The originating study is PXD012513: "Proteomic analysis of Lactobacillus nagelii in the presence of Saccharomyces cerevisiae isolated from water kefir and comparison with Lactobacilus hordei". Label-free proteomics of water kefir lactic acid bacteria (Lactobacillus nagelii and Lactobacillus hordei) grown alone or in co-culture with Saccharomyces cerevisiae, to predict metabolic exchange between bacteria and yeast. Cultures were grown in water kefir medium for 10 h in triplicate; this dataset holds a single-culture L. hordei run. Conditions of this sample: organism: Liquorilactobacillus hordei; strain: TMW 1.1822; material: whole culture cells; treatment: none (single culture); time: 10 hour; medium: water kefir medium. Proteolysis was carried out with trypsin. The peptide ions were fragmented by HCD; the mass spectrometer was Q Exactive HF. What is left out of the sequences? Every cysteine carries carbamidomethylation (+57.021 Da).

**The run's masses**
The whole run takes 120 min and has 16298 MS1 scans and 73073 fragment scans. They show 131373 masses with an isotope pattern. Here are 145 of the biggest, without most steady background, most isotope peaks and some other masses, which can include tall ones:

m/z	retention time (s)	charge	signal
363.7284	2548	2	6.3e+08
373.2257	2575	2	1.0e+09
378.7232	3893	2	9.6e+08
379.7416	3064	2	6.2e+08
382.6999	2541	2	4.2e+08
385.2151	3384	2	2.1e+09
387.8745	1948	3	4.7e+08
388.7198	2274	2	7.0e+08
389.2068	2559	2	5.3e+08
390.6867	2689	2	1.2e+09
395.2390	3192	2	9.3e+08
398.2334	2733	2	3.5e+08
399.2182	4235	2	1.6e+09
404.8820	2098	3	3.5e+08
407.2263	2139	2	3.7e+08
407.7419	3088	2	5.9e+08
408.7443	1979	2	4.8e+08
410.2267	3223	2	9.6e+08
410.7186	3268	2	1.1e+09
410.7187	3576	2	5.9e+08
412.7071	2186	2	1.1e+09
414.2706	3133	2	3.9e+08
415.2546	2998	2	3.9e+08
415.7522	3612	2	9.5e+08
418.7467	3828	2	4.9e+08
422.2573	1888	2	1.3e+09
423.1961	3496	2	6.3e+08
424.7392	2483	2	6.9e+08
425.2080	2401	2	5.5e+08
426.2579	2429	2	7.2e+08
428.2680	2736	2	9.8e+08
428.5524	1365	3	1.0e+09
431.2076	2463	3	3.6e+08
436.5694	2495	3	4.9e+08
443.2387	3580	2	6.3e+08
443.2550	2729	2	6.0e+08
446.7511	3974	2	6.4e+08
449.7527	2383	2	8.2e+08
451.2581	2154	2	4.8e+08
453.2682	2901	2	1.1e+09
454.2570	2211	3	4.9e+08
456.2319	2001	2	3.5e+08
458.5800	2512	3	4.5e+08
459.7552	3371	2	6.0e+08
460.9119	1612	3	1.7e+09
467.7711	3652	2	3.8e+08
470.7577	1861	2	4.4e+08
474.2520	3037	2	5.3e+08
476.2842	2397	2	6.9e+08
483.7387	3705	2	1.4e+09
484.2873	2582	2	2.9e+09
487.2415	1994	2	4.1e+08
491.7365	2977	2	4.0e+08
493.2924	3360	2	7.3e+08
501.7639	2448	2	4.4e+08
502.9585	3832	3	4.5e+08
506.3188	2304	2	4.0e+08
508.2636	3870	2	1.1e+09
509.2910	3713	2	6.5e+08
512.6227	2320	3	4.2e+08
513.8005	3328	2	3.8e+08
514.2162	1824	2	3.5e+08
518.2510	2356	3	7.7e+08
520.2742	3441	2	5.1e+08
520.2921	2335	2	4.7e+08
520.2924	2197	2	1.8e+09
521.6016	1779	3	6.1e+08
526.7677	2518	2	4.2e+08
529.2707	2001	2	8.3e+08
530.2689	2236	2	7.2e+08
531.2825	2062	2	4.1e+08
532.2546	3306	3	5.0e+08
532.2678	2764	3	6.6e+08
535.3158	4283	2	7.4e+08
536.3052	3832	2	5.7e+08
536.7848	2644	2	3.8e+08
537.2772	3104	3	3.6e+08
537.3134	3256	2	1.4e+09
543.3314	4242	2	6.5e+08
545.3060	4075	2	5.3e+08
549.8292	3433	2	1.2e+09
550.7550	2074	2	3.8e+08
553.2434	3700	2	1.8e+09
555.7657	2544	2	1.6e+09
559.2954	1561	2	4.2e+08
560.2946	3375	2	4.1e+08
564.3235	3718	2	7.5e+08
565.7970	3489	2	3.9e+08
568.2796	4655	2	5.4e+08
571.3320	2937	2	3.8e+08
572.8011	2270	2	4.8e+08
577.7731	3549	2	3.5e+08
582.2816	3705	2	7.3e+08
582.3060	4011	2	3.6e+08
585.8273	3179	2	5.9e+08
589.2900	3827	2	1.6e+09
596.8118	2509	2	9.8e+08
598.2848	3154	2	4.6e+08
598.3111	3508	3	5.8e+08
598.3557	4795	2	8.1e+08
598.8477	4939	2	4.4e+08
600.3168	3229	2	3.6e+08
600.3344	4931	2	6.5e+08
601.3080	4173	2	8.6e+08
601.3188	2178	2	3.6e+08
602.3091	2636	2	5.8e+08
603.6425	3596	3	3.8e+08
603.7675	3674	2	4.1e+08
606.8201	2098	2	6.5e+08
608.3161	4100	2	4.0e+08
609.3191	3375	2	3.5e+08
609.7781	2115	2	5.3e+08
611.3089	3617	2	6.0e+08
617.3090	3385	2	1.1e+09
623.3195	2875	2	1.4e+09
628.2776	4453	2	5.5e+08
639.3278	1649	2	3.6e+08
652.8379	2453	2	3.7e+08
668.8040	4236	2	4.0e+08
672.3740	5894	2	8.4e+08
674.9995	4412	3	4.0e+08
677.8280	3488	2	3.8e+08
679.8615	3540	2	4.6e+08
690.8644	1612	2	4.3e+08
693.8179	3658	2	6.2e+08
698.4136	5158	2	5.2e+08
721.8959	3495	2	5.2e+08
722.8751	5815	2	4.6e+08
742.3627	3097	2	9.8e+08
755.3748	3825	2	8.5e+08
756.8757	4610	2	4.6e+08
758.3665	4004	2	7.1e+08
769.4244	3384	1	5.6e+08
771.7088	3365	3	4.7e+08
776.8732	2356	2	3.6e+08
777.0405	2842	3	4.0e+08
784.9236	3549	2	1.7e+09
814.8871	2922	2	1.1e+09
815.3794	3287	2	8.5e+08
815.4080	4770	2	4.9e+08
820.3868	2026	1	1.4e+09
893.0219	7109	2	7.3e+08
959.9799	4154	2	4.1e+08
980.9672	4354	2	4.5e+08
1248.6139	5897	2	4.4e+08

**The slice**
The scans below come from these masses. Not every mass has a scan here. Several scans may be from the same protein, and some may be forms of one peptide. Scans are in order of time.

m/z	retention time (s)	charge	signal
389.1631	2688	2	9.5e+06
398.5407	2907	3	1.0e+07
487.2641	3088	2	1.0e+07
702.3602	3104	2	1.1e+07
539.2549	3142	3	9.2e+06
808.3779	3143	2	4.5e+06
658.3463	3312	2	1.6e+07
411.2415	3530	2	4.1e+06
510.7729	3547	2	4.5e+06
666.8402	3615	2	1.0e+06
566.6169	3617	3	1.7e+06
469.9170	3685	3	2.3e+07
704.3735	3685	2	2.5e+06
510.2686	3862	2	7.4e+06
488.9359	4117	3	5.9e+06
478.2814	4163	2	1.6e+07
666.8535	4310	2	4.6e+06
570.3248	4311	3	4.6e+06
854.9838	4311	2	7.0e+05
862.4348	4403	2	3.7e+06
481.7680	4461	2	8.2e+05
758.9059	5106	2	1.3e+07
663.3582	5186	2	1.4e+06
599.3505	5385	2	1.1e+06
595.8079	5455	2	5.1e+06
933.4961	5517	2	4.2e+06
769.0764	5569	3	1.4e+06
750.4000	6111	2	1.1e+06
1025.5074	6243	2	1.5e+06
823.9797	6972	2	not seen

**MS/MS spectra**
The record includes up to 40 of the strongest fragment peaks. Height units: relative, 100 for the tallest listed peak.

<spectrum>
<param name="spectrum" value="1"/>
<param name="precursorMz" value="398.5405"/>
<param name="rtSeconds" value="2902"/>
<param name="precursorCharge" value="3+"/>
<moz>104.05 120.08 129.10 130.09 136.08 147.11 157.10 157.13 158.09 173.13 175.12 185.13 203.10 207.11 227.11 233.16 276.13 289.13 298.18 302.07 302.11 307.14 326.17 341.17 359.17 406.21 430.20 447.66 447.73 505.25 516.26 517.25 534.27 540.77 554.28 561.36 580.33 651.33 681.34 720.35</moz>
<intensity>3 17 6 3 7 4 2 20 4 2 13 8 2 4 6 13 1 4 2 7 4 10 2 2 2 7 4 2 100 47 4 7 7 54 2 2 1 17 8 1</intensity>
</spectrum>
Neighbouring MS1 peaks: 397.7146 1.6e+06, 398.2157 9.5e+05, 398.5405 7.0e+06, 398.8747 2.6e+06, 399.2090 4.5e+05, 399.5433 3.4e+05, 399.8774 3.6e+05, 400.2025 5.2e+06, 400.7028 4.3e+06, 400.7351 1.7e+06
Best match: LADSRPTFMR (confident, 99%)
From: Chromosomal replication initiator protein DnaA (dnaA, A0A3Q8CAL0, Liquorilactobacillus hordei)
Explained peaks:
  175.12 y1
  227.11 y3(2+)
  554.28 y4
  651.33 y5
  326.17 y5(2+)
  447.73 y7(2+)
  505.25 y8(2+)
  540.77 y9(2+)
  185.13 b2
  158.09 y1-NH3
  289.13 y2-NH3
  157.13 a2
  359.17 int DSR
  430.20 int ADSR
  104.05 immonium M
  120.08 immonium F

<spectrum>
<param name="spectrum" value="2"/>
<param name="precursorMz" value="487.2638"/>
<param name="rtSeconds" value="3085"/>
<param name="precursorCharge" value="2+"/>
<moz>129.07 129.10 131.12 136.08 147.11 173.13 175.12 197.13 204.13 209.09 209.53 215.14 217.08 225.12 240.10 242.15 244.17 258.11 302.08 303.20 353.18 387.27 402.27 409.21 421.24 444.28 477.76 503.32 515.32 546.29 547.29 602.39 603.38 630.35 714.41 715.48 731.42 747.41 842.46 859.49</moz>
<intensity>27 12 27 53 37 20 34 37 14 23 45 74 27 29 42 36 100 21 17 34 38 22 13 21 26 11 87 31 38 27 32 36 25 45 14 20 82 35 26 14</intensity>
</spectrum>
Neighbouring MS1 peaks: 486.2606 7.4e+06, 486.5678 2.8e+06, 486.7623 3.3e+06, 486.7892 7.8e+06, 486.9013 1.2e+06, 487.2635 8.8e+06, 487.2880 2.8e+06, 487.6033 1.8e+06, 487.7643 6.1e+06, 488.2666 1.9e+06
Best match: ELTDASLPK (fairly confident, 95%)
From: Chromosomal replication initiator protein DnaA (dnaA, A0A3Q8CAL0, Liquorilactobacillus hordei)
Explained peaks:
  147.11 y1
  244.17 y2
  444.28 y4
  515.32 y5
  630.35 y6
  129.10 y1-H2O
  225.12 b2-H2O
  215.14 a2
Probably co-isolated: EQIVTVVGK [z=2] - y2 204.13, b2 258.11, y3 303.20, y4 402.27, y5 503.32, y6 602.39

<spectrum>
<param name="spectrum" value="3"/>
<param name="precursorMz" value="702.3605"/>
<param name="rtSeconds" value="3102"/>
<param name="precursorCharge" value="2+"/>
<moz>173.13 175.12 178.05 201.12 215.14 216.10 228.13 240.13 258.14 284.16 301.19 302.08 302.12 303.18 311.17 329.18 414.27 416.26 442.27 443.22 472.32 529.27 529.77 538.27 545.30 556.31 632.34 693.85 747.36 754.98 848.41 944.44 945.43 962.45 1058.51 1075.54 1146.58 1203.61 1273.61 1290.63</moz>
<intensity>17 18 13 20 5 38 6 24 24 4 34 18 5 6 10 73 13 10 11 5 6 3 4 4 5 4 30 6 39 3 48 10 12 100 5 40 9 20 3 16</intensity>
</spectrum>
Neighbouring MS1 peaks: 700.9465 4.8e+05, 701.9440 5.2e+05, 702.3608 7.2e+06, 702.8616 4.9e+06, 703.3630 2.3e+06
Best match: ISGALNTDSELQR (confident, 99%)
From: Chromosomal replication initiator protein DnaA (dnaA, A0A3Q8CAL0, Liquorilactobacillus hordei)
Explained peaks:
  175.12 y1
  303.18 y2
  416.26 y3
  545.30 y4
  632.34 y5
  747.36 y6
  848.41 y7
  962.45 y8
  1075.54 y9
  538.27 y9(2+)
  1146.58 y10
  1203.61 y11
  1290.63 y12
  201.12 b2
  258.14 b3
  329.18 b4
  442.27 b5
  556.31 b6
  944.44 y8-H2O
  945.43 y8-NH3
  1058.51 y9-NH3
  529.27 y9-H2O(2+)
  1273.61 y12-NH3
  240.13 b3-H2O
  311.17 b4-H2O
  173.13 a2
  301.19 a4
  414.27 a5
  693.85 prec-NH3(2+)
  216.10 int NT
  228.13 int LN
  529.77 y9-H2O(2+) isotope

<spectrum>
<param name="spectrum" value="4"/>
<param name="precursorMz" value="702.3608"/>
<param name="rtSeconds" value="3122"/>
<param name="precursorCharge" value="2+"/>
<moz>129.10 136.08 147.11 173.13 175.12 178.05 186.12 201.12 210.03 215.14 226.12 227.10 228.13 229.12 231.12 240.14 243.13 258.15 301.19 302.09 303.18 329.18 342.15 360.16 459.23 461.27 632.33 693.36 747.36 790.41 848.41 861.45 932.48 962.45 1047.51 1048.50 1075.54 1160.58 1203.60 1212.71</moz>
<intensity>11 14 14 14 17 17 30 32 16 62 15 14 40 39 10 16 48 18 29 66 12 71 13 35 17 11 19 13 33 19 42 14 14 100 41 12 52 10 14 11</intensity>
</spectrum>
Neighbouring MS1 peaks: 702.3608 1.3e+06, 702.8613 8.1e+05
Same precursor as scan 3 and at about the same time. Shared peaks include scan 3's y1, y2, y5, y6, y7, y8, y9 and y11.
Best match: ISGALNTDSELQR (confident, 99%)
From: Chromosomal replication initiator protein DnaA (dnaA, A0A3Q8CAL0, Liquorilactobacillus hordei)
Explained peaks:
  175.12 y1
  303.18 y2
  632.33 y5
  747.36 y6
  848.41 y7
  962.45 y8
  1075.54 y9
  1203.60 y11
  201.12 b2
  258.15 b3
  329.18 b4
  240.14 b3-H2O
  173.13 a2
  301.19 a4
  693.36 prec-H2O(2+)
  215.14 int EL-CO
  228.13 int LN
  243.13 int EL

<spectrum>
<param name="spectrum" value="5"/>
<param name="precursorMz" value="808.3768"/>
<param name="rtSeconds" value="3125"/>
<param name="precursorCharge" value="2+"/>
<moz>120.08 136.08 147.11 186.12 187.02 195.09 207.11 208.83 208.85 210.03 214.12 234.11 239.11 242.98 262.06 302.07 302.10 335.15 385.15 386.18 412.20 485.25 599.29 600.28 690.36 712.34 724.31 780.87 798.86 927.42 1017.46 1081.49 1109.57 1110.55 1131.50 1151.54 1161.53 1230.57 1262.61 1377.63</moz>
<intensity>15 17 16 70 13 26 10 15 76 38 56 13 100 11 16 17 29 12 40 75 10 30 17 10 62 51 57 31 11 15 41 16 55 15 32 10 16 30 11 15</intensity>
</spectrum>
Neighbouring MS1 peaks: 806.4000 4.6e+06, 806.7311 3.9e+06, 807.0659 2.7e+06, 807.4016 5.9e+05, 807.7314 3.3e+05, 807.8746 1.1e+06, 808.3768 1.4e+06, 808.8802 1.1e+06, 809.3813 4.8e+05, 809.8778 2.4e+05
Best match: THFVNPDDPNNFAK (fairly confident, 90%)
From: O-acetylhomoserine aminocarboxypropyltransferase (BSQ49_09370, A0A3S6QQL2, Liquorilactobacillus hordei)
Explained peaks:
  147.11 y1
  690.36 y6
  1017.46 y9
  1131.50 y10
  1230.57 y11
  1377.63 y12
  239.11 b2
  386.18 b3
  485.25 b4
  599.29 b5
  120.08 immonium F

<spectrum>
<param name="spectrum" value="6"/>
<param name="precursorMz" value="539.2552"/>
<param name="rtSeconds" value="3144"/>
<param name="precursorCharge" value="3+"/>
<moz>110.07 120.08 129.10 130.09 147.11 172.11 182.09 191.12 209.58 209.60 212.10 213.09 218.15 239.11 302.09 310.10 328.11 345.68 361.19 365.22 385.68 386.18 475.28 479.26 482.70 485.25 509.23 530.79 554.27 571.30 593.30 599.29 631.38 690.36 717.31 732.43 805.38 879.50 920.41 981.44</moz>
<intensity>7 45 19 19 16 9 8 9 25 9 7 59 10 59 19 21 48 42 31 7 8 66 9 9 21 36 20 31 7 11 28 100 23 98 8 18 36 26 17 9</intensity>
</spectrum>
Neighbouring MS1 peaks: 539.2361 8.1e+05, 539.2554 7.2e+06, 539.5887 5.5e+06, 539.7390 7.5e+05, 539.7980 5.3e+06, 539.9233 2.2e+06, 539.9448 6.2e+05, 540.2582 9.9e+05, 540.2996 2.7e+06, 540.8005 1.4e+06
Same neutral mass as scan 5, in a different charge state and at about the same time. Recurring here: that scan's b2, b3, b4, b5, y1 and y6.
Best match: THFVNPDDPNNFAK (confident, 99%)
From: O-acetylhomoserine aminocarboxypropyltransferase (BSQ49_09370, A0A3S6QQL2, Liquorilactobacillus hordei)
Explained peaks:
  147.11 y1
  218.15 y2
  365.22 y3
  479.26 y4
  593.30 y5
  690.36 y6
  345.68 y6(2+)
  805.38 y7
  920.41 y8
  509.23 y9(2+)
  239.11 b2
  386.18 b3
  485.25 b4
  599.29 b5
  129.10 y1-H2O
  130.09 y1-NH3
  571.30 a5
  212.10 int NP
  213.09 int PD
  328.11 int PDD
  110.07 immonium H
  120.08 immonium F

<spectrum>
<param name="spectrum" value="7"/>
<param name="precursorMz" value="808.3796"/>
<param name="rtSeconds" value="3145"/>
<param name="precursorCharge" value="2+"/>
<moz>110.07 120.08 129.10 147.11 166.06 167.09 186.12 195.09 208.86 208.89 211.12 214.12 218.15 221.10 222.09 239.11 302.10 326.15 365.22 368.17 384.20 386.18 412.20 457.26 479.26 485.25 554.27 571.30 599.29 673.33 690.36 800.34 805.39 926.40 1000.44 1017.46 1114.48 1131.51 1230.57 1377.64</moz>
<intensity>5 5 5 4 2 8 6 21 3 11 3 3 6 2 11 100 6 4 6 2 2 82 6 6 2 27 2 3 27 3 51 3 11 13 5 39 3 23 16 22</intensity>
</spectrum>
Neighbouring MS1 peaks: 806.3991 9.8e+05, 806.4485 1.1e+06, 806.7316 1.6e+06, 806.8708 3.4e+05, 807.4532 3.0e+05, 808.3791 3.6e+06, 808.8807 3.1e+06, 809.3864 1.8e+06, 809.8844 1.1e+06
The same neutral mass as scan 6, at another charge and at about the same time. The peaks in common include scan 6's b4, b5, y1, y2, y3, y4, y6 and y7.
Best match: THFVNPDDPNNFAK (confident, 99%)
From: O-acetylhomoserine aminocarboxypropyltransferase (BSQ49_09370, A0A3S6QQL2, Liquorilactobacillus hordei)
Explained peaks:
  147.11 y1
  218.15 y2
  365.22 y3
  479.26 y4
  690.36 y6
  805.39 y7
  1017.46 y9
  1131.51 y10
  1230.57 y11
  1377.64 y12
  239.11 b2
  386.18 b3
  485.25 b4
  599.29 b5
  926.40 b8
  129.10 y1-H2O
  673.33 y6-NH3
  1000.44 y9-NH3
  1114.48 y10-NH3
  221.10 b2-H2O
  368.17 b3-H2O
  211.12 a2
  457.26 a4
  571.30 a5
  186.12 int VN-CO
  214.12 int VN
  326.15 int PNN
  384.20 int HFV
  110.07 immonium H
  120.08 immonium F

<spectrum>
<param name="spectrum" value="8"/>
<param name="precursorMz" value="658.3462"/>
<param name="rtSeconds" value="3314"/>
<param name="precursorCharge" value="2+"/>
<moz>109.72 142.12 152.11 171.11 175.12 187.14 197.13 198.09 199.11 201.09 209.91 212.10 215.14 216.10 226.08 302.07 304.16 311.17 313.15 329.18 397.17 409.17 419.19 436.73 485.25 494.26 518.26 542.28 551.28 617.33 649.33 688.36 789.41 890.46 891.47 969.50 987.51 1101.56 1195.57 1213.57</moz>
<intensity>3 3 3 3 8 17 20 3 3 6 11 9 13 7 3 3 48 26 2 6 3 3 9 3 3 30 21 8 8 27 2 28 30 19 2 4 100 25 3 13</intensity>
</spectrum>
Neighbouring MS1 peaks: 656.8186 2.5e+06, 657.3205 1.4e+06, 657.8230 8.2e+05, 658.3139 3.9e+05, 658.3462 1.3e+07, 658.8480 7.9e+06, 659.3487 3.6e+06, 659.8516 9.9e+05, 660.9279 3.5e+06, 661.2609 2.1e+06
Best match: LTNPTTAVVDER (confident, 99%)
From: O-acetylhomoserine aminocarboxypropyltransferase (BSQ49_09370, A0A3S6QQL2, Liquorilactobacillus hordei)
Explained peaks:
  175.12 y1
  304.16 y2
  419.19 y3
  518.26 y4
  617.33 y5
  688.36 y6
  789.41 y7
  890.46 y8
  987.51 y9
  494.26 y9(2+)
  1101.56 y10
  551.28 y10(2+)
  215.14 b2
  329.18 b3
  436.73 y8-H2O(2+)
  969.50 y9-H2O
  542.28 y10-H2O(2+)
  197.13 b2-H2O
  311.17 b3-H2O
  187.14 a2
  171.11 int AV
  198.09 int TN-H2O
  199.11 int PT
  212.10 int NP
  216.10 int TN
  313.15 int TNP

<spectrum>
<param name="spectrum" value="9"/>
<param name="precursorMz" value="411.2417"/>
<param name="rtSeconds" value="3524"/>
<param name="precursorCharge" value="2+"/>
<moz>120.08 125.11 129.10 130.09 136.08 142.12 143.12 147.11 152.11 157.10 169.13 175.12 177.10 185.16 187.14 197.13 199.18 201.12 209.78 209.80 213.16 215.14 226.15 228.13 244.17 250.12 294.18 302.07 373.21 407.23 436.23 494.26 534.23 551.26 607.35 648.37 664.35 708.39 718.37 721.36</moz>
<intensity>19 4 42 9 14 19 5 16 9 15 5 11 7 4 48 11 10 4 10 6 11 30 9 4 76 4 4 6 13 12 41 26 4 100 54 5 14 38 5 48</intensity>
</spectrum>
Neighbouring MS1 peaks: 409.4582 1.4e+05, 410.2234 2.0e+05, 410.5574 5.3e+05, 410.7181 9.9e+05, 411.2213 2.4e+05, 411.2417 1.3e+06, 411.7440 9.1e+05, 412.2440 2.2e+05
Best match: LTISYPK (confident, 99%)
From: Orotate phosphoribosyltransferase (pyrE, A0A3Q8CBS3, Liquorilactobacillus hordei)
Explained peaks:
  147.11 y1
  244.17 y2
  407.23 y3
  494.26 y4
  607.35 y5
  708.39 y6
  215.14 b2
  129.10 y1-H2O
  130.09 y1-NH3
  226.15 y2-H2O
  197.13 b2-H2O
  187.14 a2
  201.12 int IS
  136.08 immonium Y

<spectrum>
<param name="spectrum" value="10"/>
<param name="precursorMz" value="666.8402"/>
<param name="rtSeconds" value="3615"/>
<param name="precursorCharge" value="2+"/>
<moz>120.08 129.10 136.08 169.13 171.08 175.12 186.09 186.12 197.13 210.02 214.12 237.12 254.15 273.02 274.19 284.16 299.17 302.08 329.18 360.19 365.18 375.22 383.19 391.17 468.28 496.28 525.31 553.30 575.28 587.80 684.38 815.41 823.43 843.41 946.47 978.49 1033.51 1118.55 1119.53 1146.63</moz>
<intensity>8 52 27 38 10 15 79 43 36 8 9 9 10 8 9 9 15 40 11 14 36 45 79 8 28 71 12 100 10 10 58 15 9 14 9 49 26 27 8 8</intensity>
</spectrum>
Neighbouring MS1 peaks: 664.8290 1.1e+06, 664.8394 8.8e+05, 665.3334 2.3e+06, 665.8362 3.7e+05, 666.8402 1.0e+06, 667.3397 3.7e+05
Best match: no peptide assigned

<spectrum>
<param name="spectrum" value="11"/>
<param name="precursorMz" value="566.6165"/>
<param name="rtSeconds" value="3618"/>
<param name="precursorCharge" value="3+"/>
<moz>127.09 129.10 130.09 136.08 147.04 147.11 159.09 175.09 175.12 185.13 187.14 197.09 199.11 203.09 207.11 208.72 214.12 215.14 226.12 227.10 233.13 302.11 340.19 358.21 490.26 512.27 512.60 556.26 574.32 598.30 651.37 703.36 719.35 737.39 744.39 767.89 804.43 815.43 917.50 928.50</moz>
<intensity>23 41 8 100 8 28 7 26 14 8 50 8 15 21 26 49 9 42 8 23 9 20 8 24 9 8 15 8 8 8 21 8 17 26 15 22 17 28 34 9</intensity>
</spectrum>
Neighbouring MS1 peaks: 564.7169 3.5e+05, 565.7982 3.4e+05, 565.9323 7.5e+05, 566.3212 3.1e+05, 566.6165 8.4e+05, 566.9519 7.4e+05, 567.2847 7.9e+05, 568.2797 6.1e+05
Best match: YPELTDNKYNELAK (fairly confident, 90%)
From: O-acetylhomoserine aminocarboxypropyltransferase (BSQ49_09370, A0A3S6QQL2, Liquorilactobacillus hordei)
Explained peaks:
  147.11 y1
  574.32 y5
  737.39 y6
  490.26 y8(2+)
  598.30 y10(2+)
  767.89 y13(2+)
  512.27 y13(3+)
  129.10 y1-H2O
  130.09 y1-NH3
  233.13 a2
  340.19 int PEL
  556.26 int PELTD
  136.08 immonium Y
  512.60 y13(3+) isotope

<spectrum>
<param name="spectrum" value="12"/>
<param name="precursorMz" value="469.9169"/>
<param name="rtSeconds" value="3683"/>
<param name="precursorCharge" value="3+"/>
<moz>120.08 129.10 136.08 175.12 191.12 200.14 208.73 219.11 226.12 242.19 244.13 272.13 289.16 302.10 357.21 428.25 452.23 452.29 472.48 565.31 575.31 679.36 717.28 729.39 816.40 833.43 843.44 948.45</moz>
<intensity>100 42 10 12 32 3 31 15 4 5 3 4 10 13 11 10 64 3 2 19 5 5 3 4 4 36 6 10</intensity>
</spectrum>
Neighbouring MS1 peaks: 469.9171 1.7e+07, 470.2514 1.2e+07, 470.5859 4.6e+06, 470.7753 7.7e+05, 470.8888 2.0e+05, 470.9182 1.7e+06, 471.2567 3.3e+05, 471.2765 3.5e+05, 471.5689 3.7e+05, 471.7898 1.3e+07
Best match: FALKDPGNIYNR (confident, 99%)
From: O-acetylhomoserine aminocarboxypropyltransferase (BSQ49_09370, A0A3S6QQL2, Liquorilactobacillus hordei)
Explained peaks:
  175.12 y1
  289.16 y2
  452.23 y3
  565.31 y4
  679.36 y5
  833.43 y7
  948.45 y8
  219.11 b2
  575.31 b5
  729.39 b7
  843.44 b8
  816.40 y7-NH3
  191.12 a2
  242.19 int LK
  244.13 int KD
  357.21 int LKD
  428.25 int ALKD
  120.08 immonium F
  136.08 immonium Y

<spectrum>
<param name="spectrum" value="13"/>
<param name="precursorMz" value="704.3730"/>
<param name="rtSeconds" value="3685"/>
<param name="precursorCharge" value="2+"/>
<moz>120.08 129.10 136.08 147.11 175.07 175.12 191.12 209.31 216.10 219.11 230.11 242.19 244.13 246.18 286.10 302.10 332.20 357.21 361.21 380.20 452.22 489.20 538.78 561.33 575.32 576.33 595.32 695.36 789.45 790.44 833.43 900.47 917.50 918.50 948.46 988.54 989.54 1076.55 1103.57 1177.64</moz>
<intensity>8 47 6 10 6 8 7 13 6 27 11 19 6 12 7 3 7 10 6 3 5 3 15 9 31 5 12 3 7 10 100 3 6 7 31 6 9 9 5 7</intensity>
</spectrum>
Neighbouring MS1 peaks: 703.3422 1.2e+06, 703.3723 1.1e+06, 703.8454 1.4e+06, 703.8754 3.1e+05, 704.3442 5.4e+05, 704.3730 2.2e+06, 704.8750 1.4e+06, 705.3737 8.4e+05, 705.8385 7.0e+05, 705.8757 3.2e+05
Same neutral mass as scan 12, in a different charge state and at about the same time. The peaks in common include scan 12's b2, b5, y1, y3, y7 and y8.
Best match: FALKDPGNIYNR (confident, 99%)
From: O-acetylhomoserine aminocarboxypropyltransferase (BSQ49_09370, A0A3S6QQL2, Liquorilactobacillus hordei)
Explained peaks:
  175.12 y1
  452.22 y3
  833.43 y7
  948.46 y8
  1076.55 y9
  538.78 y9(2+)
  595.32 y10(2+)
  219.11 b2
  332.20 b3
  575.32 b5
  191.12 a2
  695.36 prec-H2O(2+)
  242.19 int LK
  244.13 int KD
  357.21 int LKD
  120.08 immonium F
  136.08 immonium Y

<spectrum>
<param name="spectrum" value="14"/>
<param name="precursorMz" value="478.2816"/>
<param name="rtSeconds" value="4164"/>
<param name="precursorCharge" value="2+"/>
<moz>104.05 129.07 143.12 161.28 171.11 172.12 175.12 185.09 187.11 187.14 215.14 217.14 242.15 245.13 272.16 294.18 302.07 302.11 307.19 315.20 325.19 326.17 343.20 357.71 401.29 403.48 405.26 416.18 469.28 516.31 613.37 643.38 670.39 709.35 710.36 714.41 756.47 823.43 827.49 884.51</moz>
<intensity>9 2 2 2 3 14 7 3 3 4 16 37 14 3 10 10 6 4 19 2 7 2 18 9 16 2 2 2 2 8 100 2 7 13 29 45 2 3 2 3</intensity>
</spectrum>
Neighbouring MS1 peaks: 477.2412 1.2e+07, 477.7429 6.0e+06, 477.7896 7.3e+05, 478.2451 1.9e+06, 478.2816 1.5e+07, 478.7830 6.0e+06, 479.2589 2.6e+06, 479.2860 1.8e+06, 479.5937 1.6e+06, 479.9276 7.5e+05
Best match: AGITPDLIR (confident, 99%)
From: O-acetylhomoserine aminocarboxypropyltransferase (BSQ49_09370, A0A3S6QQL2, Liquorilactobacillus hordei)
Explained peaks:
  175.12 y1
  401.29 y3
  516.31 y4
  613.37 y5
  307.19 y5(2+)
  714.41 y6
  357.71 y6(2+)
  827.49 y7
  884.51 y8
  129.07 b2
  242.15 b3
  343.20 b4
  325.19 b4-H2O
  315.20 a4
  469.28 prec-H2O(2+)
  143.12 int GI-CO
  171.11 int GI
  187.14 int IT-CO
  215.14 int IT
  272.16 int GIT
  326.17 int PDL

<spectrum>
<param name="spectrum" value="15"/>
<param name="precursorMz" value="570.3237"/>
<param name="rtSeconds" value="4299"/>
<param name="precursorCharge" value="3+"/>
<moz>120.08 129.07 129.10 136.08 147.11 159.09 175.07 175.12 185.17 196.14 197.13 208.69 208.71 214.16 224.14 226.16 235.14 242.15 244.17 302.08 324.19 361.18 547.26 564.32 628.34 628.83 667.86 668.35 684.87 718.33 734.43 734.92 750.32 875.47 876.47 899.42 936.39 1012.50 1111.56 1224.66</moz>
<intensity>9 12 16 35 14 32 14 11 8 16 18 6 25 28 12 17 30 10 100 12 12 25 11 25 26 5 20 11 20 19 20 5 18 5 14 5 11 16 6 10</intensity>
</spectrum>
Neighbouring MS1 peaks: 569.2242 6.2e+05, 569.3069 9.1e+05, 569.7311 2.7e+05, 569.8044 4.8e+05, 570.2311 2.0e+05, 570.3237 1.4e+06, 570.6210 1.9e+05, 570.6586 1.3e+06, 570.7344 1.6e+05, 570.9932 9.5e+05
Best match: QIVLSSDRLPNEIPK (fairly confident, 90%)
From: Chromosomal replication initiator protein DnaA (dnaA, A0A3Q8CAL0, Liquorilactobacillus hordei)
Explained peaks:
  147.11 y1
  244.17 y2
  628.34 y11(2+)
  684.87 y12(2+)
  734.43 y13(2+)
  242.15 b2
  129.10 y1-H2O
  226.16 y2-H2O
  224.14 b2-H2O
  324.19 b3-NH3
  667.86 b12-H2O(2+)
  668.35 b12-NH3(2+)
  214.16 a2
  564.32 prec-H2O(3+)
  175.07 int SS

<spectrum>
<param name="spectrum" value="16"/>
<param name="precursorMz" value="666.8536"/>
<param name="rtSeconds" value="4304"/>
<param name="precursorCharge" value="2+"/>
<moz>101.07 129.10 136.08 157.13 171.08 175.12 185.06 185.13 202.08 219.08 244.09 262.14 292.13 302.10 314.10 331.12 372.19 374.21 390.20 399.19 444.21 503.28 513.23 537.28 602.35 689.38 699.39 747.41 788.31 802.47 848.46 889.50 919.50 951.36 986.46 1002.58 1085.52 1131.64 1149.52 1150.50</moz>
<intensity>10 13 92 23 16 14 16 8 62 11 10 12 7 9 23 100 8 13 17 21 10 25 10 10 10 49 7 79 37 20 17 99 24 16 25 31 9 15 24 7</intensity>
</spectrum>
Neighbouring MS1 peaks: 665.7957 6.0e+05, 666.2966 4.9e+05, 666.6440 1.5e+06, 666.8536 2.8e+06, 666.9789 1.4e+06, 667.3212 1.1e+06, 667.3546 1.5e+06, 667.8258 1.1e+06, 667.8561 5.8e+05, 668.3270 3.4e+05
Best match: SNEISISVIQDK (confident, 99%)
From: Chromosomal replication initiator protein DnaA (dnaA, A0A3Q8CAL0, Liquorilactobacillus hordei)
Explained peaks:
  262.14 y2
  390.20 y3
  503.28 y4
  602.35 y5
  689.38 y6
  802.47 y7
  889.50 y8
  1002.58 y9
  202.08 b2
  331.12 b3
  444.21 b4
  129.10 y1-H2O
  372.19 y3-H2O
  185.06 b2-NH3
  314.10 b3-NH3
  513.23 b5-H2O
  244.09 int NE
  101.07 immonium Q

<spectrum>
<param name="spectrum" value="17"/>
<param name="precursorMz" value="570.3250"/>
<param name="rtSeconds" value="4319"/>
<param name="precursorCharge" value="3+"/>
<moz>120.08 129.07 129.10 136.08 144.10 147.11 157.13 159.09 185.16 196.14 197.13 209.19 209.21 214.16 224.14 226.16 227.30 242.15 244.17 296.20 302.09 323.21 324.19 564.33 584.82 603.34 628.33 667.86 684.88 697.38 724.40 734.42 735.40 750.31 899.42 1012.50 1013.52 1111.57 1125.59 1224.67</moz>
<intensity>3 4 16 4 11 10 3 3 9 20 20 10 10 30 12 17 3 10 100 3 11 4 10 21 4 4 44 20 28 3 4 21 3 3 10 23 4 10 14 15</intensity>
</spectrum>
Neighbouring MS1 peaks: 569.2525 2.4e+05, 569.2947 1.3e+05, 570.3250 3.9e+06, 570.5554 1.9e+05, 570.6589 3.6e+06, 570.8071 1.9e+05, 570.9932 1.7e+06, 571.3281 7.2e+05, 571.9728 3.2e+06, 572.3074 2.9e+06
Same precursor as scan 15 and at about the same time. Shared peaks include scan 15's b2, y1, y2, y11(2+), y12(2+) and y13(2+).
Best match: QIVLSSDRLPNEIPK (confident, 99%)
From: Chromosomal replication initiator protein DnaA (dnaA, A0A3Q8CAL0, Liquorilactobacillus hordei)
Explained peaks:
  147.11 y1
  244.17 y2
  584.82 y10(2+)
  628.33 y11(2+)
  684.88 y12(2+)
  734.42 y13(2+)
  242.15 b2
  129.10 y1-H2O
  226.16 y2-H2O
  224.14 b2-H2O
  323.21 b3-H2O
  324.19 b3-NH3
  603.34 b11-H2O(2+)
  667.86 b12-H2O(2+)
  724.40 b13-H2O(2+)
  214.16 a2
  564.33 prec-H2O(3+)

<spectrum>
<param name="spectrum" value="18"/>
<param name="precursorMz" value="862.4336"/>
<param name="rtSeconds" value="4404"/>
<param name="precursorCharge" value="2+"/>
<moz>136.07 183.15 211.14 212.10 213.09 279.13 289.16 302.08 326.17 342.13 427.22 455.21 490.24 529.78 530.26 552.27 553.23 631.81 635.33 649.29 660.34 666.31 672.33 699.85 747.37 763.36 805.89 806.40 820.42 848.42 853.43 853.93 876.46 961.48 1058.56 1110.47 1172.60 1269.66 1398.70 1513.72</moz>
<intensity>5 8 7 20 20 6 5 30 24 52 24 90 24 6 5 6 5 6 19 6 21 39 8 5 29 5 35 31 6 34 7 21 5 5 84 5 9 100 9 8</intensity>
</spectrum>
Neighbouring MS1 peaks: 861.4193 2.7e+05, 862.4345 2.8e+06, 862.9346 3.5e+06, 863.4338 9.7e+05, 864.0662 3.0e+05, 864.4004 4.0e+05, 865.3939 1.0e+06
Best match: LPDEPNPLTSGLSNNR (confident, 99%)
From: Chromosomal replication initiator protein DnaA (dnaA, A0A3Q8CAL0, Liquorilactobacillus hordei)
Explained peaks:
  289.16 y2
  490.24 y4
  660.34 y6
  747.37 y7
  848.42 y8
  1058.56 y10
  529.78 y10(2+)
  1172.60 y11
  1269.66 y12
  635.33 y12(2+)
  1398.70 y13
  699.85 y13(2+)
  1513.72 y14
  805.89 y15(2+)
  211.14 b2
  326.17 b3
  455.21 b4
  552.27 b5
  666.31 b6
  763.36 b7
  649.29 b6-NH3
  183.15 a2
  427.22 a4
  853.43 prec-H2O(2+)
  853.93 prec-NH3(2+)
  212.10 int PN
  213.09 int PD
  342.13 int PDE
  553.23 int PDEPN

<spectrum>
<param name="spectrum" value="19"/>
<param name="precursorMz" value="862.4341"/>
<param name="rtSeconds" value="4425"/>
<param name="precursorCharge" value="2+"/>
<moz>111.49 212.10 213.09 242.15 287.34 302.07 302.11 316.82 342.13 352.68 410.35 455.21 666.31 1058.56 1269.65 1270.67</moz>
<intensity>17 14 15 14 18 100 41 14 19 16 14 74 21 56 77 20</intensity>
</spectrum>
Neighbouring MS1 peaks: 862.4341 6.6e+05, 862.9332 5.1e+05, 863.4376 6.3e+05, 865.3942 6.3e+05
The same precursor as scan 18 and at about the same time. Shared peaks include that scan's b4, b6, y10 and y12.
Best match: LPDEPNPLTSGLSNNR (tentative, 60%)
From: Chromosomal replication initiator protein DnaA (dnaA, A0A3Q8CAL0, Liquorilactobacillus hordei), if the peptide is right
Explained peaks:
  1058.56 y10
  1269.65 y12
  455.21 b4
  666.31 b6
  212.10 int PN
  213.09 int PD
  342.13 int PDE

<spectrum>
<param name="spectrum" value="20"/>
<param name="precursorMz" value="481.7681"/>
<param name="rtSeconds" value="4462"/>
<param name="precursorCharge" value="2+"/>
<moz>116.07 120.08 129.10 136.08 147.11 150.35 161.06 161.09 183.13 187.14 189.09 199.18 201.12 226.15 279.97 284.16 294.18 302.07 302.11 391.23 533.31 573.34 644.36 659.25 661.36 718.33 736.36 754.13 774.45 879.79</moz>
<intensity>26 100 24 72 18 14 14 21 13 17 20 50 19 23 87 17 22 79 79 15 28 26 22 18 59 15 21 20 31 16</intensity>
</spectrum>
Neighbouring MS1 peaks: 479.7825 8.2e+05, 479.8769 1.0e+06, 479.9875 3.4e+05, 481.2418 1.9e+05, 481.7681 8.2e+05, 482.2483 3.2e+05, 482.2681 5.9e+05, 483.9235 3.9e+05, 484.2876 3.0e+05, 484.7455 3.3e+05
Best match: STIQSWLK (fairly confident, 85%)
From: DnaB/C C-terminal domain-containing protein (BSQ49_04960, A0A3Q8C9E2, Liquorilactobacillus hordei)
Explained peaks:
  147.11 y1
  533.31 y4
  661.36 y5
  774.45 y6
  189.09 b2
  129.10 y1-H2O
  284.16 b3-H2O
  161.09 a2

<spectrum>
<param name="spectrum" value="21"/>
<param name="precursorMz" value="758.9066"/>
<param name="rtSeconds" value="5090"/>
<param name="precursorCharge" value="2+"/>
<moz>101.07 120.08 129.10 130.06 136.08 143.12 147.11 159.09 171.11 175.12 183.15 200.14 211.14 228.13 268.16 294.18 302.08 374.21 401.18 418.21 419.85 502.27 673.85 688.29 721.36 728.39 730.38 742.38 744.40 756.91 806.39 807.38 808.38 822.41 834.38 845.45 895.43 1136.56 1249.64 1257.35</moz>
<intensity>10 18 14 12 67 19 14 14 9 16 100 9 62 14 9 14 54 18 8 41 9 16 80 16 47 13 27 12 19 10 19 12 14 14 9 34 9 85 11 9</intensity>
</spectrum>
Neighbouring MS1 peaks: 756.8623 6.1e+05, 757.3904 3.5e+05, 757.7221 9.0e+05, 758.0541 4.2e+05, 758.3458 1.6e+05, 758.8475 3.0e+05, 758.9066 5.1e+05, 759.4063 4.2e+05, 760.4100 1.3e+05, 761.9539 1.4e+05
Best match: AVPIYQTTSYVFK (confident, 99%)
From: O-acetylhomoserine aminocarboxypropyltransferase (BSQ49_09370, A0A3S6QQL2, Liquorilactobacillus hordei)
Explained peaks:
  147.11 y1
  294.18 y2
  744.40 y6
  845.45 y7
  1136.56 y9
  1249.64 y10
  673.85 y11(2+)
  171.11 b2
  268.16 b3
  129.10 y1-H2O
  143.12 a2
  374.21 int PIY
  502.27 int PIYQ
  101.07 immonium Q
  120.08 immonium F
  136.08 immonium Y

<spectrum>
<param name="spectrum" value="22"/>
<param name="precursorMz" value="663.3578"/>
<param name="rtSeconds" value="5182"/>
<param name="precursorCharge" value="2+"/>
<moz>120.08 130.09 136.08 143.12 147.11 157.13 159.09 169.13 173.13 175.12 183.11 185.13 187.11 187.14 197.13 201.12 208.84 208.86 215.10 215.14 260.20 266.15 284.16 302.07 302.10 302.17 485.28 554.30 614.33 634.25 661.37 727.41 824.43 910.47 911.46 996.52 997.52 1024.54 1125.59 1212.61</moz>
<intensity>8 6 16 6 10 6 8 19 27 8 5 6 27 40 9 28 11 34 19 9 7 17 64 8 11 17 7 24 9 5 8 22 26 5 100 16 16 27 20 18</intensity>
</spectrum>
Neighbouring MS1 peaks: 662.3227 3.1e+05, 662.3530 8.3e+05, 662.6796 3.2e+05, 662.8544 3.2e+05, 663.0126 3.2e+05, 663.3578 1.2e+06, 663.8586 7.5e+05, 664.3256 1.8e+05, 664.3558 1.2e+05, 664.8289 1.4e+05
Best match: LSTISYNTWLK (confident, 99%)
From: Chromosomal replication initiator protein DnaA (dnaA, A0A3Q8CAL0, Liquorilactobacillus hordei)
Explained peaks:
  147.11 y1
  260.20 y2
  661.37 y5
  824.43 y6
  911.46 y7
  1024.54 y8
  1125.59 y9
  1212.61 y10
  201.12 b2
  302.17 b3
  130.09 y1-NH3
  554.30 y9-H2O(2+)
  183.11 b2-H2O
  284.16 b3-H2O
  173.13 a2
  187.14 int TI-CO
  197.13 int TI-H2O
  215.14 int TI
  136.08 immonium Y
  159.09 immonium W

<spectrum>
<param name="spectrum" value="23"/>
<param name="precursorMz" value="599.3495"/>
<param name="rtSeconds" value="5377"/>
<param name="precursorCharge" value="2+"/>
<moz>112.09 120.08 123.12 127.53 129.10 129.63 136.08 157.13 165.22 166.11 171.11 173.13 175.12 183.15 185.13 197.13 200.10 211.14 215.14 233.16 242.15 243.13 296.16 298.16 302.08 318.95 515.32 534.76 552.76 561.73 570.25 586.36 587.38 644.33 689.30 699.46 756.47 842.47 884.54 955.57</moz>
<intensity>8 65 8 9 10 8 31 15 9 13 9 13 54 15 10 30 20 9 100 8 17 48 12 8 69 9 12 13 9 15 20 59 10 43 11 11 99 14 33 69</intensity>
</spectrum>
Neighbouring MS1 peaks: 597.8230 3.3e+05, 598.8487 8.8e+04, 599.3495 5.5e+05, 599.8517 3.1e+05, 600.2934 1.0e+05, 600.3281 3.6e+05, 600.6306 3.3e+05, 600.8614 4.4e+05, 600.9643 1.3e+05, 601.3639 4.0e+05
Best match: EIAQGIANLIR (confident, 99%)
From: Orotate phosphoribosyltransferase (pyrE, A0A3Q8CBS3, Liquorilactobacillus hordei)
Explained peaks:
  175.12 y1
  515.32 y4
  586.36 y5
  699.46 y6
  756.47 y7
  884.54 y8
  955.57 y9
  243.13 b2
  296.16 b3-H2O
  215.14 a2
  157.13 int IA-CO
  171.11 int GI
  185.13 int IA
  200.10 int AQ
  242.15 int GIA
  112.09 immonium R-NH3

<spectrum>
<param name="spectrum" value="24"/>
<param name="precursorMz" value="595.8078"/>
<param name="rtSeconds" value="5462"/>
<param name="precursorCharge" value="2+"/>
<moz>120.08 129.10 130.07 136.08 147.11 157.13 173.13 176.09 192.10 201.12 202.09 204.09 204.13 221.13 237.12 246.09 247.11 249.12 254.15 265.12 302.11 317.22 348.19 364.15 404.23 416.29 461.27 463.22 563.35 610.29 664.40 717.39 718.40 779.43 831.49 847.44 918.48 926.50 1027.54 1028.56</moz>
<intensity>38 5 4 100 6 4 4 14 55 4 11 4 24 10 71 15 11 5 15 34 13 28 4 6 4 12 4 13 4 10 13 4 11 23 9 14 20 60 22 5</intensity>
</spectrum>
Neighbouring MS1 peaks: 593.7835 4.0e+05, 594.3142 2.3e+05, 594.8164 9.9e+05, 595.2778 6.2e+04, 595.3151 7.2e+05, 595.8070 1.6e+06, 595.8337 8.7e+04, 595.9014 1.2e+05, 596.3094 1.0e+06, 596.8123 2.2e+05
Best match: YTFDTFVIGK (confident, 99%)
From: Chromosomal replication initiator protein DnaA (dnaA, A0A3Q8CAL0, Liquorilactobacillus hordei)
Explained peaks:
  147.11 y1
  204.13 y2
  317.22 y3
  416.29 y4
  563.35 y5
  664.40 y6
  779.43 y7
  926.50 y8
  1027.54 y9
  265.12 b2
  129.10 y1-H2O
  247.11 b2-H2O
  237.12 a2
  221.13 int TF-CO
  249.12 int TF
  348.19 int TFV
  364.15 int TFD
  461.27 int TFVI
  463.22 int DTFV
  120.08 immonium F
  136.08 immonium Y

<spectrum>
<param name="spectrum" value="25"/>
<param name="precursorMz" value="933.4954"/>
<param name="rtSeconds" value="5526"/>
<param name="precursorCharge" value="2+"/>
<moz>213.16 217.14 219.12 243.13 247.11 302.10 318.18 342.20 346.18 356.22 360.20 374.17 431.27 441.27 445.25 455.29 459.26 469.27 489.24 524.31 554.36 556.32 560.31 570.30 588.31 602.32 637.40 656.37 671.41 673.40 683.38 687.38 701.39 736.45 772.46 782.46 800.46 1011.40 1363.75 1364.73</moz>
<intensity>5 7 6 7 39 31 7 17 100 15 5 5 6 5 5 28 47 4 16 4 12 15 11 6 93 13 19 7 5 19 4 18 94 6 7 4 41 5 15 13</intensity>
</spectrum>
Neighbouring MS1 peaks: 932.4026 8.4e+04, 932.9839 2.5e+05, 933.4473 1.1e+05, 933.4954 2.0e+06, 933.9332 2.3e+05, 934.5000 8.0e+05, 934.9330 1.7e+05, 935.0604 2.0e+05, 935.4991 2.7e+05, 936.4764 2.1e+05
Best match: MIEQPSYYAIIPANVR isolated at M+1 (doubtful, 25%)
From: DnaB/C C-terminal domain-containing protein (BSQ49_04960, A0A3Q8C9E2, Liquorilactobacillus hordei), if the peptide is right
Explained peaks:
  459.26 y4
  556.32 y5
  1363.75 y12
  374.17 b3
  217.14 a2
  346.18 a3

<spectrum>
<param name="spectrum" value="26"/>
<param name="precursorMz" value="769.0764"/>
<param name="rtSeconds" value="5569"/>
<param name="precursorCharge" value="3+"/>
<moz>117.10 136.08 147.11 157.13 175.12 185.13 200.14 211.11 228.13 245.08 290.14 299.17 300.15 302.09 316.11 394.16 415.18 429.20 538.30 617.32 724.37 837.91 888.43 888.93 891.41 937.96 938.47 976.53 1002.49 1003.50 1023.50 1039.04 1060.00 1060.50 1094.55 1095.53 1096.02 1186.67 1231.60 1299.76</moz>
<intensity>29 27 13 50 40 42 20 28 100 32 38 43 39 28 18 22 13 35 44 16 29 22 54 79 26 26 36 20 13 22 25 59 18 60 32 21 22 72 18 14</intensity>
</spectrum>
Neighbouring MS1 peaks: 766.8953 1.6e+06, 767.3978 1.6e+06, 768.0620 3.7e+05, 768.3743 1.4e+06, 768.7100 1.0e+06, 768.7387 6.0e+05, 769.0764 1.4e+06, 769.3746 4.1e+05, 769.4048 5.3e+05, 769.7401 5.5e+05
Best match: VQAYSSMTHLPISTSLAADALK isolated at M+1 (fairly confident, 90%)
From: Chromosomal replication initiator protein DnaA (dnaA, A0A3Q8CAL0, Liquorilactobacillus hordei)
Explained peaks:
  147.11 y1
  976.53 y10
  1186.67 y12
  1299.76 y13
  1039.04 y20(2+)
  228.13 b2
  299.17 b3
  1094.55 y21-NH3(2+)
  211.11 b2-NH3
  200.14 a2
  300.15 int DAL
  136.08 immonium Y

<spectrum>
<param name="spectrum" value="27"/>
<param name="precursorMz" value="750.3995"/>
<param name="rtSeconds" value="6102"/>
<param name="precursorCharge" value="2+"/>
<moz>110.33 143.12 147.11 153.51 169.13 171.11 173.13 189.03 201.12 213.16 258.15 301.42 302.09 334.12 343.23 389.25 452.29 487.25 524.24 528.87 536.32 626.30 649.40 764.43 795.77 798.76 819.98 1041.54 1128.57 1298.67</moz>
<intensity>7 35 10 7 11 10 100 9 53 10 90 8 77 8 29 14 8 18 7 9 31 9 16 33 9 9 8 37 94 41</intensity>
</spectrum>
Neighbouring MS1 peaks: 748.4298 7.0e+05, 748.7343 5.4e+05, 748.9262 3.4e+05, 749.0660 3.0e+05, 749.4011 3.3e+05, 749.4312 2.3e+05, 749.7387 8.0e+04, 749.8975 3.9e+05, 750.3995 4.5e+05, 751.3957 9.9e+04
Best match: FLKFIDTVM(ox)QNK (fairly confident, 90%)
From: U3 small nucleolar RNA-associated protein 12 (DIP2, Q12220, Saccharomyces cerevisiae)
Explained peaks:
  147.11 y1
  389.25 b3
  536.32 b4
  649.40 b5
  764.43 b6

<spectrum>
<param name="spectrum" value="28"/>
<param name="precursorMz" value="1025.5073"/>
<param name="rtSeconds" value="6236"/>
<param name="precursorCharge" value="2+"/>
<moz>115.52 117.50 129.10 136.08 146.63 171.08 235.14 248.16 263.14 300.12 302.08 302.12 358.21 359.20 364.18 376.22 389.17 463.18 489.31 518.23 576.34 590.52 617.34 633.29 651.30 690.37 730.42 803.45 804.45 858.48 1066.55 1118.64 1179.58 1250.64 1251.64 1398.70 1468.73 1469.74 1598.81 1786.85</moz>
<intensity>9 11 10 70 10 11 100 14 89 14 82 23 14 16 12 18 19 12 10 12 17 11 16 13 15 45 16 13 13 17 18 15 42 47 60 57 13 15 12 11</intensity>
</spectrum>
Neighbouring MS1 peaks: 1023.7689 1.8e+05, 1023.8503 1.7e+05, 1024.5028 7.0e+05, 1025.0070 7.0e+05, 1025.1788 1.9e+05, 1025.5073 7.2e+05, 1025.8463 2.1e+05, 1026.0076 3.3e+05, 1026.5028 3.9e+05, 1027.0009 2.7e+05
Best match: YVTSEAFANDFINSIQTK isolated at M+2 (fairly confident, 95%)
From: Chromosomal replication initiator protein DnaA (dnaA, A0A3Q8CAL0, Liquorilactobacillus hordei)
Explained peaks:
  248.16 y2
  376.22 y3
  489.31 y4
  576.34 y5
  690.37 y6
  803.45 y7
  1179.58 y10
  1250.64 y11
  1468.73 y13
  263.14 b2
  364.18 b3
  651.30 b6
  129.10 y1-H2O
  358.21 y3-H2O
  359.20 y3-NH3
  633.29 b6-H2O
  235.14 a2
  389.17 int TSEA
  136.08 immonium Y
  804.45 y7 isotope
  1251.64 y11 isotope
  1469.74 y13 isotope

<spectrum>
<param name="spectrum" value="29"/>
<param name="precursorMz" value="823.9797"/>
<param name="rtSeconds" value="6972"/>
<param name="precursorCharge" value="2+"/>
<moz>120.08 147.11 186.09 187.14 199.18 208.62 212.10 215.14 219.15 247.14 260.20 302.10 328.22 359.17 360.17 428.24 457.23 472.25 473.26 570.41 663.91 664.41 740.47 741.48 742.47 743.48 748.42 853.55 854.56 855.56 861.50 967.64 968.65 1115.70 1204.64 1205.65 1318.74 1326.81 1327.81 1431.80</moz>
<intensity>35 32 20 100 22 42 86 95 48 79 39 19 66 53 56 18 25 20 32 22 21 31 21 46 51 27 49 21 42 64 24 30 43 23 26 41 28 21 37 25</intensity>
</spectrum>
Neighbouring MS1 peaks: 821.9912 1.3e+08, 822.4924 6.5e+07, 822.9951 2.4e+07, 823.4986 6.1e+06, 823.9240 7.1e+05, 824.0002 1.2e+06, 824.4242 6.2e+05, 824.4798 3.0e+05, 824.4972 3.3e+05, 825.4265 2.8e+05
Best match: TILIDDLISTGGSVLK isolated at M+2 (fairly confident, 90%)
From: Orotate phosphoribosyltransferase (pyrE, A0A3Q8CBS3, Liquorilactobacillus hordei)
Explained peaks:
  147.11 y1
  260.20 y2
  748.42 y8
  861.50 y9
  1204.64 y12
  215.14 b2
  328.22 b3
  187.14 a2
  457.23 int LIDD
  1205.65 y12 isotope

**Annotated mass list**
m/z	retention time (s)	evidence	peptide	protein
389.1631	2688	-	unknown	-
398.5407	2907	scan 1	LADSRPTFMR	dnaA
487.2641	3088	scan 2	ELTDASLPK	dnaA
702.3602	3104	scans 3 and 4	ISGALNTDSELQR	dnaA
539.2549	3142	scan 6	THFVNPDDPNNFAK	O-acetylhomoserine aminocarboxypropyltransferase (A0A3S6QQL2)
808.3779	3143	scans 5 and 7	THFVNPDDPNNFAK	O-acetylhomoserine aminocarboxypropyltransferase (A0A3S6QQL2)
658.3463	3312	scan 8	LTNPTTAVVDER	O-acetylhomoserine aminocarboxypropyltransferase (A0A3S6QQL2)
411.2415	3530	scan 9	LTISYPK	pyrE
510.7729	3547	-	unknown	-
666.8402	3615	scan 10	unknown	-
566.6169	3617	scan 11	YPELTDNKYNELAK	O-acetylhomoserine aminocarboxypropyltransferase (A0A3S6QQL2)
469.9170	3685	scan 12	FALKDPGNIYNR	O-acetylhomoserine aminocarboxypropyltransferase (A0A3S6QQL2)
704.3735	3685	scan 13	FALKDPGNIYNR	O-acetylhomoserine aminocarboxypropyltransferase (A0A3S6QQL2)
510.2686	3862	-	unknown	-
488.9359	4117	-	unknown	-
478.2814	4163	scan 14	AGITPDLIR	O-acetylhomoserine aminocarboxypropyltransferase (A0A3S6QQL2)
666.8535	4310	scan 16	SNEISISVIQDK	dnaA
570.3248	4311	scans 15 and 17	QIVLSSDRLPNEIPK	dnaA
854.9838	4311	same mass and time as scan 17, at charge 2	QIVLSSDRLPNEIPK	dnaA
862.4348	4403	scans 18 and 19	LPDEPNPLTSGLSNNR	dnaA
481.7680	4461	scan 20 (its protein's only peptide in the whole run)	STIQSWLK	DnaB/C C-terminal domain-containing protein (A0A3Q8C9E2) (rests on one peptide)
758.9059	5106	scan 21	AVPIYQTTSYVFK	O-acetylhomoserine aminocarboxypropyltransferase (A0A3S6QQL2)
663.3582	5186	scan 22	LSTISYNTWLK	dnaA
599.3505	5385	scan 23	EIAQGIANLIR	pyrE
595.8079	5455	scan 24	YTFDTFVIGK	dnaA
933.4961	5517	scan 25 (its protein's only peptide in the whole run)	MIEQPSYYAIIPANVR isolated at M+1 (only a guess)	DnaB/C C-terminal domain-containing protein (A0A3Q8C9E2), if the peptide is right (rests on one peptide)
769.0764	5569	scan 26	VQAYSSMTHLPISTSLAADALK isolated at M+1	dnaA
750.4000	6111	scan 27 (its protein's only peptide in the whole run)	FLKFIDTVM(ox)QNK	DIP2 (rests on one peptide)
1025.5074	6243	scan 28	YVTSEAFANDFINSIQTK isolated at M+2	dnaA
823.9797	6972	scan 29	TILIDDLISTGGSVLK isolated at M+2	pyrE

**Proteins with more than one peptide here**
- Scans 1, 2, 3, 4, 15, 16, 17, 18, 22, 24, 26 and 28: 10 peptides of Chromosomal replication initiator protein DnaA (dnaA, A0A3Q8CAL0, Liquorilactobacillus hordei). These scans cover residues 19-29, 80-95, 102-111, 119-128, 183-200, 246-260, 326-347, 355-366, 400-408 and 428-440 of its 451 residues. Scan 19 may belong here too.
- Scans 5, 6, 7, 8, 11, 12, 13, 14 and 21: 6 peptides of O-acetylhomoserine aminocarboxypropyltransferase (BSQ49_09370, A0A3S6QQL2, Liquorilactobacillus hordei). These scans cover residues 26-38, 47-70, 129-142, 318-331 and 395-403 of its 426 residues.
- Scans 9, 23 and 29: 3 peptides of Orotate phosphoribosyltransferase (pyrE, A0A3Q8CBS3, Liquorilactobacillus hordei). These scans cover residues 38-44, 48-58 and 115-130 of its 206 residues.